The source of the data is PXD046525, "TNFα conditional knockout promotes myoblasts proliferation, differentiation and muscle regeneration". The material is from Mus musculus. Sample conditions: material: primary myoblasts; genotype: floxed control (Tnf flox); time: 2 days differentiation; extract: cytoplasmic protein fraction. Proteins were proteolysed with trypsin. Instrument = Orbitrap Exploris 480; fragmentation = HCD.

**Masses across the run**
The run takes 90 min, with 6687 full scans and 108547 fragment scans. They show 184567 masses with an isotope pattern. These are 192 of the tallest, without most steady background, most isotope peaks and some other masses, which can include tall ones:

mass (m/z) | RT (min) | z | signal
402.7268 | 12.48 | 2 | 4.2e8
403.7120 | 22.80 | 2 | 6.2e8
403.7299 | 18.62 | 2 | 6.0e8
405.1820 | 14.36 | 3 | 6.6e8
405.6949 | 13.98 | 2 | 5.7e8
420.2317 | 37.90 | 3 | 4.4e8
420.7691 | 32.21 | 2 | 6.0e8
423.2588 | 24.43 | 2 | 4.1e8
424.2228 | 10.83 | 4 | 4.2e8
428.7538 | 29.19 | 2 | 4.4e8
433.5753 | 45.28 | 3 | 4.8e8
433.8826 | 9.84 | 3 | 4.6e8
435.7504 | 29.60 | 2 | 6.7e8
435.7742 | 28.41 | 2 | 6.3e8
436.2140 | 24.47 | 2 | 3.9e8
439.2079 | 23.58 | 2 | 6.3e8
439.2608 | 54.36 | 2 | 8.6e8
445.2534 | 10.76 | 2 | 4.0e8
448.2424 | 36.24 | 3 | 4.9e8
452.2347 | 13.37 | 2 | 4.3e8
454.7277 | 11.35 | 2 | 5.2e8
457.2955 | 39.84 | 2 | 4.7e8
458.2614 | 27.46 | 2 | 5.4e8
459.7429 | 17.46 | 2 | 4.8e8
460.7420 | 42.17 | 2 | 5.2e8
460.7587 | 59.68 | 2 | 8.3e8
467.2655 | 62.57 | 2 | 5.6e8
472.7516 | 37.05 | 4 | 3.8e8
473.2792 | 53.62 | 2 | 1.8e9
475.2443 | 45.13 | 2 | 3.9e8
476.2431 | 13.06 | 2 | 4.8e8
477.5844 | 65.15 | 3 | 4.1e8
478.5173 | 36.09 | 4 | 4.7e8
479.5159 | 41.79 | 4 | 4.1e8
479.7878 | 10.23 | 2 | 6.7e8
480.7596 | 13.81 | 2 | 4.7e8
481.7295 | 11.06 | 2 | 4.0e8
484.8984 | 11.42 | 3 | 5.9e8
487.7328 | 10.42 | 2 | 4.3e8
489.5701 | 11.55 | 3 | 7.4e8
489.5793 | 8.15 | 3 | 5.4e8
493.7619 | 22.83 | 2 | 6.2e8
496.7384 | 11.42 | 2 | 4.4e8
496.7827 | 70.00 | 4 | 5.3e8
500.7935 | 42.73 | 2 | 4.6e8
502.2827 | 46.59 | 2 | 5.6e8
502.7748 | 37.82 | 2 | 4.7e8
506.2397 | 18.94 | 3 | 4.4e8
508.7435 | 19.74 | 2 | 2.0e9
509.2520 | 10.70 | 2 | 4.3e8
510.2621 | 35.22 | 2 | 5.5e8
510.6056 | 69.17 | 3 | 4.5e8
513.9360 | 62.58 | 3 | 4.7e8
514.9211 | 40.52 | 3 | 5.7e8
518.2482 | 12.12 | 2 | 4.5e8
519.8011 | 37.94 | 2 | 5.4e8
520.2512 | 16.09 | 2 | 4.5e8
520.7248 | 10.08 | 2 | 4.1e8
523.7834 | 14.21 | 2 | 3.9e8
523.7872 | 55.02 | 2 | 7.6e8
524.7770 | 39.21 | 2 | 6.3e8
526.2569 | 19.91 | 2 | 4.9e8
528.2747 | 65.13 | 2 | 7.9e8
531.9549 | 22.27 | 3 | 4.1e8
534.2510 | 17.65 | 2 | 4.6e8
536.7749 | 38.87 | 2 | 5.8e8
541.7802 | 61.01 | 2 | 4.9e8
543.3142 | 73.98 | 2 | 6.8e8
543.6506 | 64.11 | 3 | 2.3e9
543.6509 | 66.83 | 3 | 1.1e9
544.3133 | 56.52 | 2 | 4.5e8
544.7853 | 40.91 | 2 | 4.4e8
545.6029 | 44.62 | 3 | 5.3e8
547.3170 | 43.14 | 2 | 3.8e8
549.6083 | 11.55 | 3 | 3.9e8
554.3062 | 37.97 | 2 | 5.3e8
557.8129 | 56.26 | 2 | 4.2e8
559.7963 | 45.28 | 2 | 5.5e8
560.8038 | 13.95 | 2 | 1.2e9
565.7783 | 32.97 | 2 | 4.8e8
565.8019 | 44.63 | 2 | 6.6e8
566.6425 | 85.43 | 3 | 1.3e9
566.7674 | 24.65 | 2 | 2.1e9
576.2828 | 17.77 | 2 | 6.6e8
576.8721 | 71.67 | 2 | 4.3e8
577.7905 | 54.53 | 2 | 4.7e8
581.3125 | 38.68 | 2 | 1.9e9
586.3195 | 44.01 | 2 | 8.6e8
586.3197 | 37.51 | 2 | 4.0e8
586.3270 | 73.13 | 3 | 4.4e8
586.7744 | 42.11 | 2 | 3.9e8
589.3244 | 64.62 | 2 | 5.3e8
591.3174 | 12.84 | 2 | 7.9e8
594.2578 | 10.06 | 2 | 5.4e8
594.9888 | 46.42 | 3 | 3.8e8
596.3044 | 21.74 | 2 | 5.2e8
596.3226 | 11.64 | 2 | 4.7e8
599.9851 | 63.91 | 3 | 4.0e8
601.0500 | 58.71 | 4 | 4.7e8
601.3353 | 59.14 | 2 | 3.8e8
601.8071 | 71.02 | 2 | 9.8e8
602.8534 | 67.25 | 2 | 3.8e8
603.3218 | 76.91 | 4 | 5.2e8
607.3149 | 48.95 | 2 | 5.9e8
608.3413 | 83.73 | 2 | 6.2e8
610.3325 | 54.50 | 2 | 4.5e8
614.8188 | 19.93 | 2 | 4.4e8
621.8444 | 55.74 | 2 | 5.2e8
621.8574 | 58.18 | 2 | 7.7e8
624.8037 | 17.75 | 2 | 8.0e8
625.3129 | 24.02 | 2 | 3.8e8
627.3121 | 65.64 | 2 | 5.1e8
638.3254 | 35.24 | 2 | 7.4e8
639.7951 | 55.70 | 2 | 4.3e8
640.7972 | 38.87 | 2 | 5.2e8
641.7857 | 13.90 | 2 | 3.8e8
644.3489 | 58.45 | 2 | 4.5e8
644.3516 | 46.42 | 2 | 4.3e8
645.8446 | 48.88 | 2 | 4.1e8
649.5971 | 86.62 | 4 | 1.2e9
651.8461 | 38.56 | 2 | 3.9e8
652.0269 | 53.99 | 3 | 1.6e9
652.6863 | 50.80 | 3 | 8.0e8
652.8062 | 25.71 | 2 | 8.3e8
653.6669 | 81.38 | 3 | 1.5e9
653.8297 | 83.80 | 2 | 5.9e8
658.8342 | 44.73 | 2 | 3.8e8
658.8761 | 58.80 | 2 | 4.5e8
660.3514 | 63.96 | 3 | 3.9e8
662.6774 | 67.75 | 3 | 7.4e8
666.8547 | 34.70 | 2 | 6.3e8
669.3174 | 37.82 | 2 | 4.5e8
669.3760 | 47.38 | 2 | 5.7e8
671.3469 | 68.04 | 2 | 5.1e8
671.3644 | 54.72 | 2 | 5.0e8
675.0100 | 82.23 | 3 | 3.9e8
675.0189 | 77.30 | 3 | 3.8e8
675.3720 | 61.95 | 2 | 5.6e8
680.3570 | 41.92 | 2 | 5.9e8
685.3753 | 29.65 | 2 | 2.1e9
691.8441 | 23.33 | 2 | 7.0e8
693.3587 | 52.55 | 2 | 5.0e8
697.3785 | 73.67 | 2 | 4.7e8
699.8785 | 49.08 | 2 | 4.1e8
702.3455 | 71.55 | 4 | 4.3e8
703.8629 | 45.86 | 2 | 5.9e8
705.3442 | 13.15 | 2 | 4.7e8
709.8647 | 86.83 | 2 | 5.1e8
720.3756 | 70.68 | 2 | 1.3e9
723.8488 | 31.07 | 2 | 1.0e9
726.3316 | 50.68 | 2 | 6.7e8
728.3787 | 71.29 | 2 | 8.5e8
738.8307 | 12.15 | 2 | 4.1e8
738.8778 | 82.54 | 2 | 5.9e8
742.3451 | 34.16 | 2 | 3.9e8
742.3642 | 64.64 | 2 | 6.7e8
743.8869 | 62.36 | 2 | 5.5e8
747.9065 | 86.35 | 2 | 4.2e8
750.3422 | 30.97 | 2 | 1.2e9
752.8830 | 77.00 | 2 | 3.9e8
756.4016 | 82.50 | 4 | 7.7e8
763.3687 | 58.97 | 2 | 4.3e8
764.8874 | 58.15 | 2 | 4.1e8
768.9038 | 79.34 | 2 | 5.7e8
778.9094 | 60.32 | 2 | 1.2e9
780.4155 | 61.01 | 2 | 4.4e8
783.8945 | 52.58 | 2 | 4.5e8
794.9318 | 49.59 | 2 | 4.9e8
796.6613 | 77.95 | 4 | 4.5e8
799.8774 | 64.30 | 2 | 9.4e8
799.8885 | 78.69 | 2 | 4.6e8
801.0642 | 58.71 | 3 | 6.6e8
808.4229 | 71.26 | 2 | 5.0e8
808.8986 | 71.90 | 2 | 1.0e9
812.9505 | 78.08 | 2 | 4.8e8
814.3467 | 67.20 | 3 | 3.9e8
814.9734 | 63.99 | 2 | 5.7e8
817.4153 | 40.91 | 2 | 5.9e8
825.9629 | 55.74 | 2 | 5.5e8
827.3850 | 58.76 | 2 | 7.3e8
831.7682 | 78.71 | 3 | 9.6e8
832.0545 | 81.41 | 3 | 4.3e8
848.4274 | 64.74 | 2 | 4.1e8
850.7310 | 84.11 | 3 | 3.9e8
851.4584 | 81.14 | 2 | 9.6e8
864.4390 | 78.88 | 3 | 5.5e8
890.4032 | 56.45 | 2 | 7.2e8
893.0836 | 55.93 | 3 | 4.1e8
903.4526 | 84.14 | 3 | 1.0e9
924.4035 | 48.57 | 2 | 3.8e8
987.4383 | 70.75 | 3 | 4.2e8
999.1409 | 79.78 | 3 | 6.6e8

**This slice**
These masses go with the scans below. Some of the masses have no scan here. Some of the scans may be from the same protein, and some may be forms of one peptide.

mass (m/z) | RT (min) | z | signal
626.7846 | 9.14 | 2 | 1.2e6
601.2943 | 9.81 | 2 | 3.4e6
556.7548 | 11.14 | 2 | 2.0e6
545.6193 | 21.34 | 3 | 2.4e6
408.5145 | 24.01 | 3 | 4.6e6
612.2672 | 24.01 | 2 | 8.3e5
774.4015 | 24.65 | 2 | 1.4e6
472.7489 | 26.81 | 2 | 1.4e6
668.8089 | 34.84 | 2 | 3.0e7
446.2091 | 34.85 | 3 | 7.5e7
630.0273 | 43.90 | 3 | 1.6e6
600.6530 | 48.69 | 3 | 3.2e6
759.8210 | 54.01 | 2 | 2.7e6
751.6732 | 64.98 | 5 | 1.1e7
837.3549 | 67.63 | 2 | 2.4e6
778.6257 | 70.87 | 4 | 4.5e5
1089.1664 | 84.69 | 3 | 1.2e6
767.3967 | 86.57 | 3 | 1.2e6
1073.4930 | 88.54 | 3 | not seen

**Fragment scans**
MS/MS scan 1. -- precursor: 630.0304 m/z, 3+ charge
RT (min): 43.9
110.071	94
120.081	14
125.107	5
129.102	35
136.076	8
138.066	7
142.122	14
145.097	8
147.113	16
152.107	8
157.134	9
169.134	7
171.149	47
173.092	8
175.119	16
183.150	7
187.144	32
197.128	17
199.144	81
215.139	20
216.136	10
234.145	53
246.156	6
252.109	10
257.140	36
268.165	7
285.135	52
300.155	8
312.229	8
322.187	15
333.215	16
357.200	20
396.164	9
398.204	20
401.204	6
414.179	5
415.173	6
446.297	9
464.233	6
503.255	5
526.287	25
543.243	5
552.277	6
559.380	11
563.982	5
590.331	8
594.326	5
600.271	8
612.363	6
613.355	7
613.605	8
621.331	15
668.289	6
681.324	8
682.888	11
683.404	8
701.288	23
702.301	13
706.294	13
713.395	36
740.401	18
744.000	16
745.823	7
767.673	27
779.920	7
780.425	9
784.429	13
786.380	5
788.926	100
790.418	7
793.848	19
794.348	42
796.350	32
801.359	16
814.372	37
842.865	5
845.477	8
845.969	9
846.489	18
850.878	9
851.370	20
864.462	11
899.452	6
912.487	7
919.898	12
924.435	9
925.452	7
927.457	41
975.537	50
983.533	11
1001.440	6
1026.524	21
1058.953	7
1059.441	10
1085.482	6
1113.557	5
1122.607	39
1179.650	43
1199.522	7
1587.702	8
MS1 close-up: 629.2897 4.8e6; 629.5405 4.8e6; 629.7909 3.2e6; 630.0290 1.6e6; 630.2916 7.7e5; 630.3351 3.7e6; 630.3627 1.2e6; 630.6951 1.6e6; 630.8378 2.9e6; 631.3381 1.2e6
Peptide call: VVLPN[Deamidated]GKPVAQAPLQEAR
Confidence in the match: firm
Peaks accounted for: a2 at 171.149; y1 at 175.119; b2 at 199.144; y2 at 246.156; int(PVA) at 268.165; b3 at 312.229; y6^2 at 357.200; int(PN[Deamidated]GK) at 398.204; y4 at 503.255; y15^3 at 526.287; y16^3 at 563.982; y11^2 at 590.331; int(PN[Deamidated]GKPV) at 594.326; y13^2 at 682.888; y6 at 713.395; y14^2 at 740.401; y15-18^2 at 779.920; y15-18^2 isotope at 780.425; y7 at 784.429; y15^2 at 788.926; y16^2 at 845.477; y8 at 912.487; y9 at 983.533; y11 at 1179.650

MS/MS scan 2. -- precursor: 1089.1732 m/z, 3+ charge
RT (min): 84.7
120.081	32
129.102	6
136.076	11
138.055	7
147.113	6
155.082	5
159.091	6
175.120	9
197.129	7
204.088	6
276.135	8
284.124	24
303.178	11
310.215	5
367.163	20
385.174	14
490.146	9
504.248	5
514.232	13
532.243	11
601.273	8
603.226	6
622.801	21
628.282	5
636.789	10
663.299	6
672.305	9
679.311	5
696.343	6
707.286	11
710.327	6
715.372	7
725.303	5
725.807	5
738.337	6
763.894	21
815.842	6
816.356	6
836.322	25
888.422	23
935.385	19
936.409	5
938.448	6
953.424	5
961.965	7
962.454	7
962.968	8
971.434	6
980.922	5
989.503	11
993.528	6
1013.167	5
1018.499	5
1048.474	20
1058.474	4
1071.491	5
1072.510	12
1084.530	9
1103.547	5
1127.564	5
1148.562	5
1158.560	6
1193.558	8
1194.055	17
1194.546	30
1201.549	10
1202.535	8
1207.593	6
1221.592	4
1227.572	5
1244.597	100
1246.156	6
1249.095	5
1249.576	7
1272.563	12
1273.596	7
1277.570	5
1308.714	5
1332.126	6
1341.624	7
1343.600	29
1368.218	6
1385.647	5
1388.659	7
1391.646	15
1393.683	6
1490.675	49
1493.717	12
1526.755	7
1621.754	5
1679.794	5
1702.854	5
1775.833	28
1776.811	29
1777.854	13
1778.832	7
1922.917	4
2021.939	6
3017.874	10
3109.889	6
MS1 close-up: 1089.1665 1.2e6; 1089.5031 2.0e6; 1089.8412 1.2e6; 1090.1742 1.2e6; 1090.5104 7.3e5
Peptide call: TIHWN[Deamidated]GSFQEAAFPGETFPVLVEC[Carbamidomethyl]EDGAR
Confidence in the match: good
Peaks accounted for: immonium F at 120.081; int(PG) at 155.082; immonium W at 159.091; y1 at 175.120; b2-18 at 197.129; int(FQ) at 276.135; int(PGE) at 284.124; y3 at 303.178; int(PVL) at 310.215; int(PGET) at 385.174; int(PGETF) at 532.243; b10^2 at 601.273; y11^2 at 622.801; b11-17^2 at 628.282; b11^2 at 636.789; b12-18^2 at 663.299; b12^2 at 672.305; y12^2 at 696.343; y6 at 707.286; b6 at 710.327; y13-17^2 at 738.337; y7 at 836.322; y16^2 at 888.422; y8 at 935.385; y17-17^2 at 953.424; y17^2 at 961.965; y9 at 1048.474; b10 at 1201.549; y11-17 at 1227.572; y11 at 1244.597; b11 at 1272.563; b12 at 1343.600; y12 at 1391.646; b13 at 1490.675; y14 at 1621.754; y16 at 1775.833; y17 at 1922.917; b18 at 2021.939

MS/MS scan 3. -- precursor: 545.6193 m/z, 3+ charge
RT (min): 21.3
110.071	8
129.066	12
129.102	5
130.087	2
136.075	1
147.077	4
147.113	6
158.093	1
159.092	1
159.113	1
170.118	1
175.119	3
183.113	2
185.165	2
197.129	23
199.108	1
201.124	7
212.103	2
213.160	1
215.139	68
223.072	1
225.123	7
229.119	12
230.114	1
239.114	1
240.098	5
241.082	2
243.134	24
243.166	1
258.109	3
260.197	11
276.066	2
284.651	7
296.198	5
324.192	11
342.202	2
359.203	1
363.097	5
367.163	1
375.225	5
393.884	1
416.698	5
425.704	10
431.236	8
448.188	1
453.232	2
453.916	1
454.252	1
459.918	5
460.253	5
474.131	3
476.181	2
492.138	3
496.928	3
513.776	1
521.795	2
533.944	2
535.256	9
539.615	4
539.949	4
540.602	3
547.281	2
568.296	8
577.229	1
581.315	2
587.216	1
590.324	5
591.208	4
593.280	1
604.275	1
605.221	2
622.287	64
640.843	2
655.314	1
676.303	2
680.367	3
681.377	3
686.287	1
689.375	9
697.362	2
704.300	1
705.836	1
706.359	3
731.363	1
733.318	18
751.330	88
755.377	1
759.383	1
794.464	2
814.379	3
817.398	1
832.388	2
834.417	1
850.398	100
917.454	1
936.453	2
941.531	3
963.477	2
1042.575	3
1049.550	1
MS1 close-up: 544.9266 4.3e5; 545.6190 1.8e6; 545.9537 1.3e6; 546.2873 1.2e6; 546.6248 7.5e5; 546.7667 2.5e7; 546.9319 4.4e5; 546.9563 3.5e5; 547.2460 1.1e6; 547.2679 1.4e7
Peptide call: EQPTHTFLIHGAQR
Confidence in the match: good
Peaks accounted for: immonium H at 110.071; y1-17 at 158.093; y1 at 175.119; a2 at 230.114; b2-18 at 240.098; b2-17 at 241.082; b2 at 258.109; y5^2 at 284.651; y4 at 431.236; y12^3 at 459.918; y12^3 isotope at 460.253; y9^2 at 521.795; precursor-18^3 at 539.615; precursor-17^3 at 539.949; y5 at 568.296; y10-18^2 at 581.315; y10^2 at 590.324; y11^2 at 640.843; b6-18 at 676.303; y12-18^2 at 680.367; y6 at 681.377; y12^2 at 689.375; y7 at 794.464; b8-18 at 936.453; y8 at 941.531; y9 at 1042.575; b9-18 at 1049.550

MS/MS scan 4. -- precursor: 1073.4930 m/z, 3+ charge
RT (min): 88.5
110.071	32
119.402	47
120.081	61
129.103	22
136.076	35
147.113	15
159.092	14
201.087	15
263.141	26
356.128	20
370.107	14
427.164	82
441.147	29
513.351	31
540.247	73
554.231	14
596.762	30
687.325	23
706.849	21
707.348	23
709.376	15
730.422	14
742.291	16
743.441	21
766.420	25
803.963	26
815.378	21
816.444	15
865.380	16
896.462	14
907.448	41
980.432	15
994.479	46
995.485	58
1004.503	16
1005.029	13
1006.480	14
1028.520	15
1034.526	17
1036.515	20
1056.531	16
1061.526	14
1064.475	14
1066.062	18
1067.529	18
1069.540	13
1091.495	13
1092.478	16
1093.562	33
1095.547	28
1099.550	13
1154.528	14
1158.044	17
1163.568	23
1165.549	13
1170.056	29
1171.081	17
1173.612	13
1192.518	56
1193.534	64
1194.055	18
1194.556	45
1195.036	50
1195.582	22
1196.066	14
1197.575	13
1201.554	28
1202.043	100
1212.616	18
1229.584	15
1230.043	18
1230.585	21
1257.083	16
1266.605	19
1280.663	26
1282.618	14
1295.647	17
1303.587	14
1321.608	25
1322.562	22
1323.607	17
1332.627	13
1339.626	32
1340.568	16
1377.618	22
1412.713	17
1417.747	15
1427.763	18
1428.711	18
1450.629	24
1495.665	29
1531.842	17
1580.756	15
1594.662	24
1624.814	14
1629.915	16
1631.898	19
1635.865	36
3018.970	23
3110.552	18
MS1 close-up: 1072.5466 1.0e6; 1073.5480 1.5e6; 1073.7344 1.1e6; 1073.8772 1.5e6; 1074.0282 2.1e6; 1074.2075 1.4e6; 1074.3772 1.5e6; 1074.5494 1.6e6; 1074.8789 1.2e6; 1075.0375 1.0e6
Peptide call: KNLEEAVAEDLAEVLGSEEPTEGDVQC[Carbamidomethyl]MR
Confidence in the match: tentative
Peaks accounted for: y10^2 at 596.762; b13^2 at 706.849; b13^2 isotope at 707.348; b7-18 at 766.420; y7 at 865.380; b10 at 1099.550; y10 at 1192.518; b11-17 at 1195.582; b23-17^2 at 1197.575; b11 at 1212.616; b12-17 at 1266.605; b13 at 1412.713; y12 at 1450.629; y14 at 1594.662; b15 at 1624.814

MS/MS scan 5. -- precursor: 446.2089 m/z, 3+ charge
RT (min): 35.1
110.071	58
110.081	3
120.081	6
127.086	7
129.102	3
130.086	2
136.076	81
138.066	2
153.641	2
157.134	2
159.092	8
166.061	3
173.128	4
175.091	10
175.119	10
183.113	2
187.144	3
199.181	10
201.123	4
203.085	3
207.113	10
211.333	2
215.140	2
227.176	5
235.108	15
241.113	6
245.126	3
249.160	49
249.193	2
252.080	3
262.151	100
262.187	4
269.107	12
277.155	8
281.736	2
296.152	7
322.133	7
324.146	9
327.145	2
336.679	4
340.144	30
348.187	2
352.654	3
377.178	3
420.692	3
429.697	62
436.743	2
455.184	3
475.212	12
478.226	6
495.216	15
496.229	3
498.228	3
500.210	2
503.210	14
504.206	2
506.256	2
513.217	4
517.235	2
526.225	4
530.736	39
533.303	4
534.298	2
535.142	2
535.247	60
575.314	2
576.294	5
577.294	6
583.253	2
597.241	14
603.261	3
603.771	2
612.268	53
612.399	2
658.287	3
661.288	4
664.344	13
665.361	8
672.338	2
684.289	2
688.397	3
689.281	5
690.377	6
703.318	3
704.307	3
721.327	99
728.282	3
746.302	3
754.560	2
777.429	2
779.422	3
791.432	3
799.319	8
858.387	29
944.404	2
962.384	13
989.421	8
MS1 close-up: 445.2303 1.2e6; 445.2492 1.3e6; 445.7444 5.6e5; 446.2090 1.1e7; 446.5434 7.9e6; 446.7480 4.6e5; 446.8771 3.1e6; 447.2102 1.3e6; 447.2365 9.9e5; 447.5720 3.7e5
Peptide call: IYAMHWGTDSR
Confidence in the match: firm
Peaks accounted for: immonium H at 110.071; immonium Y at 136.076; immonium W at 159.092; int(AM-28) at 175.091; y1 at 175.119; int(AM) at 203.085; int(YA-28) at 207.113; int(YA) at 235.108; int(MH-28) at 241.113; y2-17 at 245.126; a2 at 249.160; y2 at 262.151; int(MH) at 269.107; b2 at 277.155; int(HW-28) at 296.152; int(HW) at 324.146; int(AMH) at 340.144; y6-17^2 at 352.654; y3 at 377.178; y7-18^2 at 420.692; y7^2 at 429.697; int(MHW) at 455.184; y4 at 478.226; y8^2 at 495.216; int(YAMH) at 503.210; y5-18 at 517.235; int(AMHW) at 526.225; y9^2 at 530.736; y5 at 535.247; y10-18^2 at 603.261; y10^2 at 612.268; y6-18 at 703.318; y6-17 at 704.307; y6 at 721.327; y7 at 858.387; y8 at 989.421

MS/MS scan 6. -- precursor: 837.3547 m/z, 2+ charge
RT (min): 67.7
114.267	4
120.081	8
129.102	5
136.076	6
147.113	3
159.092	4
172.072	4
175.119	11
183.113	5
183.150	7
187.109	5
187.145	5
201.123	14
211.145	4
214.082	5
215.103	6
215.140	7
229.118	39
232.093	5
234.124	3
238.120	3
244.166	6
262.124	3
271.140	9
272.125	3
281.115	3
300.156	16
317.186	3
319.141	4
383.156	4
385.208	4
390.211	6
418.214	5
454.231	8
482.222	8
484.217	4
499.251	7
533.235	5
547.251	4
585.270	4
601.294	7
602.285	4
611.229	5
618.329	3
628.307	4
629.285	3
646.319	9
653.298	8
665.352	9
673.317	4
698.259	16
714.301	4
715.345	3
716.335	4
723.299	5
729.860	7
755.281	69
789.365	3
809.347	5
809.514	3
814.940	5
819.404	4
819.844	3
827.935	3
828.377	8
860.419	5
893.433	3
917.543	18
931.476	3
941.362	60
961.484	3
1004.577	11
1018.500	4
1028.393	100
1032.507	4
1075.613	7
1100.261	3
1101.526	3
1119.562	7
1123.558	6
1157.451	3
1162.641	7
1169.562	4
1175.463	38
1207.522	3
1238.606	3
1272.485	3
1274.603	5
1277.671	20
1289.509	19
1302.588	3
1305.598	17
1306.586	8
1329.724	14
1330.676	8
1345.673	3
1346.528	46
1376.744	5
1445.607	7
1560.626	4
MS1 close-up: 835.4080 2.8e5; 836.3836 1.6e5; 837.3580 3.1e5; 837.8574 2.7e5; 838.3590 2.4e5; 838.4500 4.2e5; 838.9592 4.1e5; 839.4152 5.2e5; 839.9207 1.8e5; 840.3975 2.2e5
Peptide call: LDVGNFSWGSECCTR
Confidence in the match: firm
Peaks accounted for: immonium F at 120.081; immonium W at 159.092; int(GN) at 172.072; y1 at 175.119; int(DV-28) at 187.109; a2 at 201.123; int(DV) at 215.103; b2 at 229.118; int(VGN) at 271.140; int(DVG) at 272.125; int(GNF) at 319.141; b4 at 385.208; b5-17 at 482.222; b5 at 499.251; y5 at 611.229; a6 at 618.329; b6-18 at 628.307; b6 at 646.319; y6 at 698.259; y13-18^2 at 714.301; b7-18 at 715.345; y13^2 at 723.299; y7 at 755.281; y8 at 941.362; y9 at 1028.393; y10-18 at 1157.451; y10 at 1175.463; y11-17 at 1272.485; y11 at 1289.509; y12 at 1346.528; y13 at 1445.607; y14 at 1560.626

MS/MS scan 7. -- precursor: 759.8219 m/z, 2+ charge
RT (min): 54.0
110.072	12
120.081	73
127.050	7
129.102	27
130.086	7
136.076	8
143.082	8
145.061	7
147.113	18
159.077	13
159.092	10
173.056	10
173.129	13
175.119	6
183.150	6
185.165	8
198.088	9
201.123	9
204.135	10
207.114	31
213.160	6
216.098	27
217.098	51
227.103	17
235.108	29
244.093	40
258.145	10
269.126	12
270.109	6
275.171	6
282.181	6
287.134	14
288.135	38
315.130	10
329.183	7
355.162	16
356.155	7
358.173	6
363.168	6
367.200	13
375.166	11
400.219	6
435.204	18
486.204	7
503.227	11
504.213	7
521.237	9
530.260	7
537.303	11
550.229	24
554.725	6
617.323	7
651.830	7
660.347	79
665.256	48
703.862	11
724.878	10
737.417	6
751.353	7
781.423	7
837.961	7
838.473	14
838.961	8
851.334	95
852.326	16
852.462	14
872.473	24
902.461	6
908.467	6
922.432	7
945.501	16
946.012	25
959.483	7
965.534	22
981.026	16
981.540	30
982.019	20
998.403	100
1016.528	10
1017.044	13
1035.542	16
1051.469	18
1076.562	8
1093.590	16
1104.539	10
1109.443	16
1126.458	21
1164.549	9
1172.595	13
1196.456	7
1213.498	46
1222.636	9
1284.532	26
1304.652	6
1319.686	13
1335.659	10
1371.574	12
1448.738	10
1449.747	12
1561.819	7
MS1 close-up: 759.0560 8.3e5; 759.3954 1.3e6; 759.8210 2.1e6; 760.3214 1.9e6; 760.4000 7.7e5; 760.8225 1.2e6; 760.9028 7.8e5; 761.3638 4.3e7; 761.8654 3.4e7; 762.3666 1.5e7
Peptide call: FSASQFWDDC[Carbamidomethyl]QK
Confidence in the match: firm
Peaks accounted for: immonium F at 120.081; y1-18 at 129.102; y1-17 at 130.086; y1 at 147.113; int(SA) at 159.077; immonium W at 159.092; int(SQ-18) at 198.088; a2 at 207.114; int(SQ) at 216.098; b2-18 at 217.098; b2 at 235.108; y2-17 at 258.145; int(ASQ-18) at 269.126; y2 at 275.171; int(ASQ) at 287.134; b3-18 at 288.135; int(SQF) at 363.168; b4-18 at 375.166; y3 at 435.204; b5-18 at 503.227; b5-17 at 504.213; b5 at 521.237; y4 at 550.229; y8-18^2 at 554.725; y5 at 665.256; y6 at 851.334; y7 at 998.403; y8-17 at 1109.443; y8 at 1126.458; y9 at 1213.498; y10 at 1284.532; y11 at 1371.574

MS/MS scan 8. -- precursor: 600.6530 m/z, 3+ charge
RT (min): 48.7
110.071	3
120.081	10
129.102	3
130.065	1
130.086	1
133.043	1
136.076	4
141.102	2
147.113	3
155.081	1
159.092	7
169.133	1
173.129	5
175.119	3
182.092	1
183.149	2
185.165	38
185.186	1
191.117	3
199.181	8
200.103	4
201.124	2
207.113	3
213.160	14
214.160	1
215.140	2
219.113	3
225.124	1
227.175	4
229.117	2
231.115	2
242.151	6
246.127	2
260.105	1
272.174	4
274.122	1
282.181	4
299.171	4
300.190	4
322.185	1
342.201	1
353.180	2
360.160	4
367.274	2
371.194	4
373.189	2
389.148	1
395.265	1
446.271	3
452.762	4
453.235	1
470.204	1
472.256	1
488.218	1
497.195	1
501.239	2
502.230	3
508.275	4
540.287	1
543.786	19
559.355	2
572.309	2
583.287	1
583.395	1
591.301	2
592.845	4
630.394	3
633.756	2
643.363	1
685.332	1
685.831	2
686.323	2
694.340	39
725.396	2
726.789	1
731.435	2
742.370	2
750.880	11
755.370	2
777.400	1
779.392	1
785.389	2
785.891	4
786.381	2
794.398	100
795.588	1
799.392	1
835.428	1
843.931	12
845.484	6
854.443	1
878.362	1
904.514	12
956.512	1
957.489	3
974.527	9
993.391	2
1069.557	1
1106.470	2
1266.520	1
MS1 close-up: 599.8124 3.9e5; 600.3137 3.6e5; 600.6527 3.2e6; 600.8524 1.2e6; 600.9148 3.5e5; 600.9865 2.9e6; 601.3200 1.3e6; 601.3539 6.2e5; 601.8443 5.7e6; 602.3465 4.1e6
Peptide call: LVSLWDSQVEQSRPR
Confidence in the match: firm
Peaks accounted for: immonium W at 159.092; int(SL-28) at 173.129; y1 at 175.119; a2 at 185.165; int(SL) at 201.124; b2 at 213.160; int(VE) at 229.117; y2 at 272.174; b3-18 at 282.181; b3 at 300.190; y5^2 at 322.185; int(WDS) at 389.148; b4-18 at 395.265; int(EQSR) at 501.239; int(SLWD) at 502.230; y9^2 at 543.786; y5 at 643.363; y11-18^2 at 685.332; y11-17^2 at 685.831; y11^2 at 694.340; y12-17^2 at 742.370; y12^2 at 750.880; y13-18^2 at 785.389; y13-17^2 at 785.891; y13^2 at 794.398; y14^2 at 843.931; y7-17 at 854.443

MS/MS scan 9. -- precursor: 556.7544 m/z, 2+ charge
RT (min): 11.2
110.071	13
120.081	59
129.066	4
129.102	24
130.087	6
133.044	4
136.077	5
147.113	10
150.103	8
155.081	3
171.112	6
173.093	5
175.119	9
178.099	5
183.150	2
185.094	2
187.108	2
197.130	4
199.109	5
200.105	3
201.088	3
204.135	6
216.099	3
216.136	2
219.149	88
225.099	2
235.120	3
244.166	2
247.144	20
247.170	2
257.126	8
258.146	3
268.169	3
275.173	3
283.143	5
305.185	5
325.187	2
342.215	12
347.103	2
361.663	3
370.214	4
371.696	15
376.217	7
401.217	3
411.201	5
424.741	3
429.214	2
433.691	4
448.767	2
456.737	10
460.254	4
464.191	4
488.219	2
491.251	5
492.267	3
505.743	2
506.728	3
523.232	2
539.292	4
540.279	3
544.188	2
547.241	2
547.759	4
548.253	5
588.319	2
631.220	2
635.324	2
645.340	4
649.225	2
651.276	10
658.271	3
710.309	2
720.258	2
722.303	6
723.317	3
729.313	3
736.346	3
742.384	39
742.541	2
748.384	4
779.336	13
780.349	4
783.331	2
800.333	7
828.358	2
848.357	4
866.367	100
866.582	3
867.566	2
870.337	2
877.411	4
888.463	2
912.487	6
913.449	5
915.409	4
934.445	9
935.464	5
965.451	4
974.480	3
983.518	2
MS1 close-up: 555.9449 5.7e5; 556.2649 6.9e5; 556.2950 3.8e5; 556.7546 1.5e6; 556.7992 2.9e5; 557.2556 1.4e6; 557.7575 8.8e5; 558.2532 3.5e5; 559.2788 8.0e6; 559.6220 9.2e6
Peptide call: FVSGAC[Carbamidomethyl]DASAK
Confidence in the match: firm
Peaks accounted for: immonium F at 120.081; int(GA) at 129.066; y1-18 at 129.102; y1-17 at 130.087; immonium C(cam) at 133.044; y1 at 147.113; int(VS) at 187.108; int(SGA) at 216.099; a2 at 219.149; b2 at 247.144; y3 at 305.185; int(AC[Carbamidomethyl]D) at 347.103; y7^2 at 361.663; y4 at 376.217; y9^2 at 433.691; y5 at 491.251; precursor-18^2 at 547.759; precursor-17^2 at 548.253; y6 at 651.276; y7 at 722.303; y8 at 779.336; y9-18 at 848.357; y9 at 866.367; y10 at 965.451

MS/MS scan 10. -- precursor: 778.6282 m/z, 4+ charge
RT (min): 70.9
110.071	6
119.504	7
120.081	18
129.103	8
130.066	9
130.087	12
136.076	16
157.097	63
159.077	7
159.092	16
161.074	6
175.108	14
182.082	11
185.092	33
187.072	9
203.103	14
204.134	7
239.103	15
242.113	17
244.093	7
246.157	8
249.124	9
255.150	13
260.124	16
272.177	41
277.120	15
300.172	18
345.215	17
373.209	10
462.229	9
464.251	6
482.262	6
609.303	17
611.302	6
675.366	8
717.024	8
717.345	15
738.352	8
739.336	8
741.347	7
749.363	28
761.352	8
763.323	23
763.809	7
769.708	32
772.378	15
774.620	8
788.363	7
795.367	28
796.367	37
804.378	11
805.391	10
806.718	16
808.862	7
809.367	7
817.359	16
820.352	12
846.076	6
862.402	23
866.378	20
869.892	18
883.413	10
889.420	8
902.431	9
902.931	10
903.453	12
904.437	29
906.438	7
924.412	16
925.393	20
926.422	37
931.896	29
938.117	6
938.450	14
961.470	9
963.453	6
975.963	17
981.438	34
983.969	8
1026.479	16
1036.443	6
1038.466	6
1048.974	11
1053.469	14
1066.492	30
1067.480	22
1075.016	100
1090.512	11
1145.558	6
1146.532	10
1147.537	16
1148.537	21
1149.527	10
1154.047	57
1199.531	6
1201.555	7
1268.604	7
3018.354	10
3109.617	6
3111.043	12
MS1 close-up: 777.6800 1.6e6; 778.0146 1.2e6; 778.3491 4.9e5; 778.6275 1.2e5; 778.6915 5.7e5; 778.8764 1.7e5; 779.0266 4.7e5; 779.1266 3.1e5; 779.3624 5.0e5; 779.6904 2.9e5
Peptide call: WLFETQPLEMIHQQEQQKPEEEEGK
Confidence in the match: good
Peaks accounted for: immonium H at 110.071; immonium F at 120.081; y1-18 at 129.103; y1-17 at 130.087; immonium W at 159.092; y2 at 204.134; a2 at 272.177; b2 at 300.172; y19^3 at 769.708; b6-17 at 788.363; b6 at 805.391; y7 at 817.359; y21^3 at 846.076; y14^2 at 862.402; b7 at 902.431; y23^3 at 938.117; y23^3 isotope at 938.450; y16-17^2 at 975.963; y17^2 at 1048.974; b17-18^2 at 1075.016; y19-17^2 at 1145.558; y19^2 at 1154.047; y10 at 1201.555; y21^2 at 1268.604
Probably co-isolated: AFVHWYVGEGMEEGEFSEAR, charge 3, m/z 777.35; its peaks: y2 at 246.157; y4 at 462.229; y5 at 609.303; y7 at 795.367; b7 at 903.453; y8 at 924.412; b10 at 1146.532

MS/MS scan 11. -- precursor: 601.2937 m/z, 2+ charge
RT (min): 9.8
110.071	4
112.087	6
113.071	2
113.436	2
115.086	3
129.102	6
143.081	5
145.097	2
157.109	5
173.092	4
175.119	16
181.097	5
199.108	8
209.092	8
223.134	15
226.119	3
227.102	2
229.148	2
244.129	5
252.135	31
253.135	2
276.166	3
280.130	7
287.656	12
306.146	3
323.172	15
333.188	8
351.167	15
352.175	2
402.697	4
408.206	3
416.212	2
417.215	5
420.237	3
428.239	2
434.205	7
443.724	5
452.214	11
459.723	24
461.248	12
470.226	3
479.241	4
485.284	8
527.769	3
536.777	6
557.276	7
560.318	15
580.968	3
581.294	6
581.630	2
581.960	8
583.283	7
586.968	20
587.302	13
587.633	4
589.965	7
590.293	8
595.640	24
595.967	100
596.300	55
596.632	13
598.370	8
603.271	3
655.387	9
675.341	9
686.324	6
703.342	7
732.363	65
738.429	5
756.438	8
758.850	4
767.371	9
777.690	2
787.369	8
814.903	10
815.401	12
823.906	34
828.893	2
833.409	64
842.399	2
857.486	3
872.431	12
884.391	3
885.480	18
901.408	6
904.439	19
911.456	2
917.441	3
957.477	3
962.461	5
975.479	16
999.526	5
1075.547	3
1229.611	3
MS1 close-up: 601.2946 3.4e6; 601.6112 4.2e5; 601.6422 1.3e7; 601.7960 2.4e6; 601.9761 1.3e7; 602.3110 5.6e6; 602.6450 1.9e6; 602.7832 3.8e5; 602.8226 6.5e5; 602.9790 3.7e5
Peptide call: EPAATGDVQGTR
Confidence in the match: firm
Peaks accounted for: immonium R-17 at 112.087; y1-18 at 157.109; y1 at 175.119; a2 at 199.108; b2-18 at 209.092; int(AAT-18) at 226.119; b2 at 227.102; int(AAT) at 244.129; y2 at 276.166; b3-18 at 280.130; y3 at 333.188; b4-18 at 351.167; y8-18^2 at 408.206; y8^2 at 417.215; y9-18^2 at 443.724; b5-18 at 452.214; y4 at 461.248; b5 at 470.226; y10-18^2 at 479.241; y11-18^2 at 527.769; y11^2 at 536.777; y5 at 560.318; y6 at 675.341; y7 at 732.363; y8-18 at 815.401; y8 at 833.409; y9 at 904.439; y10-18 at 957.477; y10 at 975.479
Probably co-isolated: RLQSIGTENTEENRR, charge 3, m/z 601.64; its peaks: b4 at 485.284; b5 at 598.370; b6 at 655.387; b7 at 756.438; b8 at 885.480; b9 at 999.526; b11 at 1229.611

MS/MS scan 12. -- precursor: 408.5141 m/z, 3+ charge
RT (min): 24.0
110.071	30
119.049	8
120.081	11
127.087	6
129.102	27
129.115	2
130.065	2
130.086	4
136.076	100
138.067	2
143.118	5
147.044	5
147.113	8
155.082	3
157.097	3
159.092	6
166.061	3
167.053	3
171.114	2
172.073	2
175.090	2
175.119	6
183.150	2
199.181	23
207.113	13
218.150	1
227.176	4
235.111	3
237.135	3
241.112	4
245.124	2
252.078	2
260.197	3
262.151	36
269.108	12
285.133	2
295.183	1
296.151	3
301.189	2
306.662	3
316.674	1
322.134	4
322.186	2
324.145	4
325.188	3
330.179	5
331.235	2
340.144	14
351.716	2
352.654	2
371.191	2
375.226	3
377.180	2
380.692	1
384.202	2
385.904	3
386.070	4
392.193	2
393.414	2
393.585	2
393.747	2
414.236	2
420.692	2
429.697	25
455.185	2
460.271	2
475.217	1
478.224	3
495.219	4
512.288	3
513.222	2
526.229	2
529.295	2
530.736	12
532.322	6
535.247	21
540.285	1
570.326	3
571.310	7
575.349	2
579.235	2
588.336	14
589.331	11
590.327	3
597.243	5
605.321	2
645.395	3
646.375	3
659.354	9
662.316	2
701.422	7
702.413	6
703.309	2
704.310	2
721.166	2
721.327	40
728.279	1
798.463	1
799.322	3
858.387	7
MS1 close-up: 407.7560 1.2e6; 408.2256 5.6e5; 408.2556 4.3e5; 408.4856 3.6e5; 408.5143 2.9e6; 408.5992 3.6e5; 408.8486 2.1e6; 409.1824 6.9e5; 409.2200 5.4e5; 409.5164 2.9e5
Relative to scan 5, the neutral mass is about 113.08 Da lighter. The peaks in common include that scan's y3, y4, y5, y6, y7, y7^2, y8^2 and y9^2.
Peptide call: YAMHWGTDSR
Confidence in the match: firm
Peaks accounted for: immonium H at 110.071; immonium R at 129.115; immonium Y at 136.076; immonium W at 159.092; y1 at 175.119; a2 at 207.113; b2 at 235.111; int(MH-28) at 241.112; y2-17 at 245.124; y2 at 262.151; int(MH) at 269.108; int(HW-28) at 296.151; int(HW) at 324.145; int(AMH) at 340.144; y6-17^2 at 352.654; y3 at 377.180; y7-18^2 at 420.692; y7^2 at 429.697; int(MHW) at 455.185; y4 at 478.224; y8^2 at 495.219; y9^2 at 530.736; y5 at 535.247; y6-18 at 703.309; y6 at 721.327; y7 at 858.387

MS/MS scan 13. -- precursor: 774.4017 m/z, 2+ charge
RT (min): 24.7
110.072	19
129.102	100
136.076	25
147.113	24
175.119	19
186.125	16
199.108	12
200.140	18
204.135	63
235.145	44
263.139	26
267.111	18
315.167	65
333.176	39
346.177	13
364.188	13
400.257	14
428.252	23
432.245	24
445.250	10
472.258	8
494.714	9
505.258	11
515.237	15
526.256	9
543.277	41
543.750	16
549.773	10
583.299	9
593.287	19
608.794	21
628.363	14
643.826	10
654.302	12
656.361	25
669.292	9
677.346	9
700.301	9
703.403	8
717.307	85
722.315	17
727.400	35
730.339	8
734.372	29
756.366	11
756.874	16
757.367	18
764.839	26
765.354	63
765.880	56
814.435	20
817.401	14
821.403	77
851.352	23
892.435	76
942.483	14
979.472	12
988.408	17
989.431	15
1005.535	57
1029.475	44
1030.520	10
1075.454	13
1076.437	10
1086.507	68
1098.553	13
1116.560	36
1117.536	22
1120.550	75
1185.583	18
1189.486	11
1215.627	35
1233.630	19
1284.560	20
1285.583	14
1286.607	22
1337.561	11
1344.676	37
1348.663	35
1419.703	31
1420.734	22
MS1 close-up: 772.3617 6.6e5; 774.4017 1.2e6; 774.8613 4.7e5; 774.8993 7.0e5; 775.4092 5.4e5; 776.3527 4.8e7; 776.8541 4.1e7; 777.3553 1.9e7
Peptide call: KADIDLASGSSAVEGK
Confidence in the match: firm
Peaks accounted for: y1-18 at 129.102; y1 at 147.113; y2-18 at 186.125; b2 at 200.140; y2 at 204.135; b3 at 315.167; y3 at 333.176; a4 at 400.257; b4 at 428.252; y4 at 432.245; b5-17 at 526.256; b5 at 543.277; b12-18^2 at 549.773; b6 at 656.361; y7 at 677.346; b7 at 727.400; y8 at 734.372; precursor-17^2 at 765.880; b8 at 814.435; y9 at 821.403; y10 at 892.435; y11 at 1005.535; b12-18 at 1098.553; b12 at 1116.560; y12 at 1120.550; b13 at 1215.627; y13 at 1233.630; b14 at 1344.676; y14 at 1348.663; y15 at 1419.703

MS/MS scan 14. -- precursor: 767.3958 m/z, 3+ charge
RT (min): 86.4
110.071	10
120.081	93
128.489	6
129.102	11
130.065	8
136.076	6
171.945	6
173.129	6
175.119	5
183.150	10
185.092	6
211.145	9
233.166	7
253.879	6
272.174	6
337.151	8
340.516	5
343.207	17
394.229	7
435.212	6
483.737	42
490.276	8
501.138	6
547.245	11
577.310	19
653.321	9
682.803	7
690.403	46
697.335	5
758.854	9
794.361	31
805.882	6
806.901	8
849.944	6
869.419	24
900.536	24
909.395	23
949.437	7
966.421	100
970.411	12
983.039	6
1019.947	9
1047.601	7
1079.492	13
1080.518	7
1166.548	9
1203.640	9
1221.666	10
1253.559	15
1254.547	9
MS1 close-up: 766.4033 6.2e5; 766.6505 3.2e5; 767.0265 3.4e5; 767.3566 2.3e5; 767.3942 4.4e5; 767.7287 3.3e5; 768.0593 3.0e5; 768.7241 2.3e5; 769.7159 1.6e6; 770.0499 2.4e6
Peptide call: KYWLVPIFSSLGDGC[Carbamidomethyl]SFPAR
Confidence in the match: good
Peaks accounted for: immonium F at 120.081; immonium Y at 136.076; y1 at 175.119; int(PI-28) at 183.150; int(PI) at 211.145; y3 at 343.207; b6^2 at 394.229; y4 at 490.276; y5 at 577.310; b5 at 690.403; y7 at 794.361; y15^2 at 805.882; b7 at 900.536; y8 at 909.395; y9 at 966.421; b8 at 1047.601; y10 at 1079.492; b10-18 at 1203.640; b10 at 1221.666; y12 at 1253.559

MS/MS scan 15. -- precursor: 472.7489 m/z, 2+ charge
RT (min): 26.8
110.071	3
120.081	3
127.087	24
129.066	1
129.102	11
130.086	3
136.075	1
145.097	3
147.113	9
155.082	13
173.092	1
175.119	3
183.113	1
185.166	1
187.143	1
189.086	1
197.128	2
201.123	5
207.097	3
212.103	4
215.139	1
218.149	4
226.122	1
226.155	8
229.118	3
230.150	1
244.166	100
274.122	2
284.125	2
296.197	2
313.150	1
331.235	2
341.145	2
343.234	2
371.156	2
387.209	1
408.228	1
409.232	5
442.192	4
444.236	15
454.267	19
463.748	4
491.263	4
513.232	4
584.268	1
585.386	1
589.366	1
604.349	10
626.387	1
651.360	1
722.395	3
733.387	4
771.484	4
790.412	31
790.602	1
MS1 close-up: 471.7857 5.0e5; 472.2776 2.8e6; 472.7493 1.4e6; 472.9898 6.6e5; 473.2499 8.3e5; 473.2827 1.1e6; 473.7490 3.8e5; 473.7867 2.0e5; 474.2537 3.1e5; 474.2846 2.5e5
Peptide call: GPGELC[Carbamidomethyl]LAK
Confidence in the match: firm
Peaks accounted for: a2 at 127.087; y1-18 at 129.102; y1-17 at 130.086; y1 at 147.113; b2 at 155.082; y2-17 at 201.123; b3 at 212.103; y2 at 218.149; int(PGE) at 284.125; a4 at 313.150; y3 at 331.235; b4 at 341.145; y8^2 at 444.236; y4 at 491.263; y5 at 604.349; y6 at 733.387; y7 at 790.412

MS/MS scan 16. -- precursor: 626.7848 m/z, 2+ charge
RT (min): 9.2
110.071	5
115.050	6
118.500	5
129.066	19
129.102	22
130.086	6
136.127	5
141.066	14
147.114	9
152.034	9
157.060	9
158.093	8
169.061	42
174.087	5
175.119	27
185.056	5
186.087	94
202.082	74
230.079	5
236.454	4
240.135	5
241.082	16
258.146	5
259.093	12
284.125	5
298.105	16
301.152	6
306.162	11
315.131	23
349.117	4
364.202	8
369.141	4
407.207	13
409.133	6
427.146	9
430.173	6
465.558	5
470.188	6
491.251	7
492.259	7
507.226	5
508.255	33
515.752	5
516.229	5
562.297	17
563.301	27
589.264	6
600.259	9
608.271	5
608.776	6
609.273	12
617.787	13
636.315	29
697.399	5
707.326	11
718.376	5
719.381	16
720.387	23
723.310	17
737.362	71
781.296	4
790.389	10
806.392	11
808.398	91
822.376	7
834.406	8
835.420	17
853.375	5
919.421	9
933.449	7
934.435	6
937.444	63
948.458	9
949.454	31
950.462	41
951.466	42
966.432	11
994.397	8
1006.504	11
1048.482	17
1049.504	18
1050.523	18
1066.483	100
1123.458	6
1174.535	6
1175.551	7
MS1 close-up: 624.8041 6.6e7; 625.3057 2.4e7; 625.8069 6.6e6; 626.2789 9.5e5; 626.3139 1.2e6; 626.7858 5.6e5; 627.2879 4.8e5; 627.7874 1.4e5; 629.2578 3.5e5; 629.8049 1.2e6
Peptide call: GQEEATQTTMR picked at isotope +1
Confidence in the match: good
Peaks accounted for: a2 at 158.093; b2-17 at 169.061; y1 at 175.119; b2 at 186.087; int(EE-18) at 241.082; int(EE) at 259.093; b3-17 at 298.105; int(ATQ) at 301.152; y2 at 306.162; b3 at 315.131; y3 at 407.207; b4-17 at 427.146; y4 at 508.255; y10-17^2 at 589.264; y5 at 636.315; y6 at 737.362; y7-18 at 790.389; y7 at 808.398; y8 at 937.444; y9-18 at 1048.482; y9 at 1066.483

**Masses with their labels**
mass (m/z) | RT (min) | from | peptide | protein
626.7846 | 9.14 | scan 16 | GQEEATQTTMR picked at isotope +1 | Xirp1
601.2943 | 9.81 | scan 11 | EPAATGDVQGTR | Xirp1
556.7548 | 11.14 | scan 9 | FVSGAC[Carbamidomethyl]DASAK | Gnb1
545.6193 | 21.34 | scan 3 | EQPTHTFLIHGAQR | Slc27a3
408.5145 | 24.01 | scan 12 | YAMHWGTDSR | Gnb1 (or a close relative)
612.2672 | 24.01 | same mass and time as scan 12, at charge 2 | YAMHWGTDSR | Gnb1 (or a close relative)
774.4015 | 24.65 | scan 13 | KADIDLASGSSAVEGK | Otud4
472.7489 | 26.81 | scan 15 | GPGELC[Carbamidomethyl]LAK | Xirp1
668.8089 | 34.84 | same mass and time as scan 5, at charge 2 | IYAMHWGTDSR | Gnb1 (or a close relative)
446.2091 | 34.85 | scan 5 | IYAMHWGTDSR | Gnb1 (or a close relative)
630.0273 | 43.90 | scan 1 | VVLPN[Deamidated]GKPVAQAPLQEAR | Xirp1
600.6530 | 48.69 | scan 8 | LVSLWDSQVEQSRPR | Paox
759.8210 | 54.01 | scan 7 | FSASQFWDDC[Carbamidomethyl]QK | Slc27a3
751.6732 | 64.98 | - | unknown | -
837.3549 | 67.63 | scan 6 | LDVGNFSWGSECCTR | Rps8
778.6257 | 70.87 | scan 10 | WLFETQPLEMIHQQEQQKPEEEEGK | Xirp1
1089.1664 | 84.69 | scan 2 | TIHWN[Deamidated]GSFQEAAFPGETFPVLVEC[Carbamidomethyl]EDGAR | Paox
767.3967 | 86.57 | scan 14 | KYWLVPIFSSLGDGC[Carbamidomethyl]SFPAR | Zdhhc20
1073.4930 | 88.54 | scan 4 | KNLEEAVAEDLAEVLGSEEPTEGDVQC[Carbamidomethyl]MR (uncertain) | Xirp1, if the peptide is right

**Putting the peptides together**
- Scans 1, 10, 11, 15 and 16: 5 peptides of Xin actin-binding repeat-containing protein 1 (Xirp1, O70373). These scans cover residues 170-192, 556-580, 800-808 and 1007-1024 of its 1129 residues. Scan 4 may belong here too.
- Scans 2 and 8: 2 peptides of Peroxisomal N(1)-acetyl-spermine/spermidine oxidase (Paox, Q8C0L6). These scans cover residues 242-270 and 489-503 of its 504 residues.
- Scans 3 and 7: 2 peptides of Long-chain fatty acid transport protein 3 (Slc27a3, O88561). These scans cover residues 77-90 and 339-350 of its 667 residues.
- Scans 5, 9 and 12: 3 peptides of Guanine nucleotide-binding protein G(I)/G(S)/G(T) subunit beta-1 (Gnb1, P62874). These scans cover residues 58-68 and 199-209 of its 340 residues. 2 of the peptides could also come from a close relative.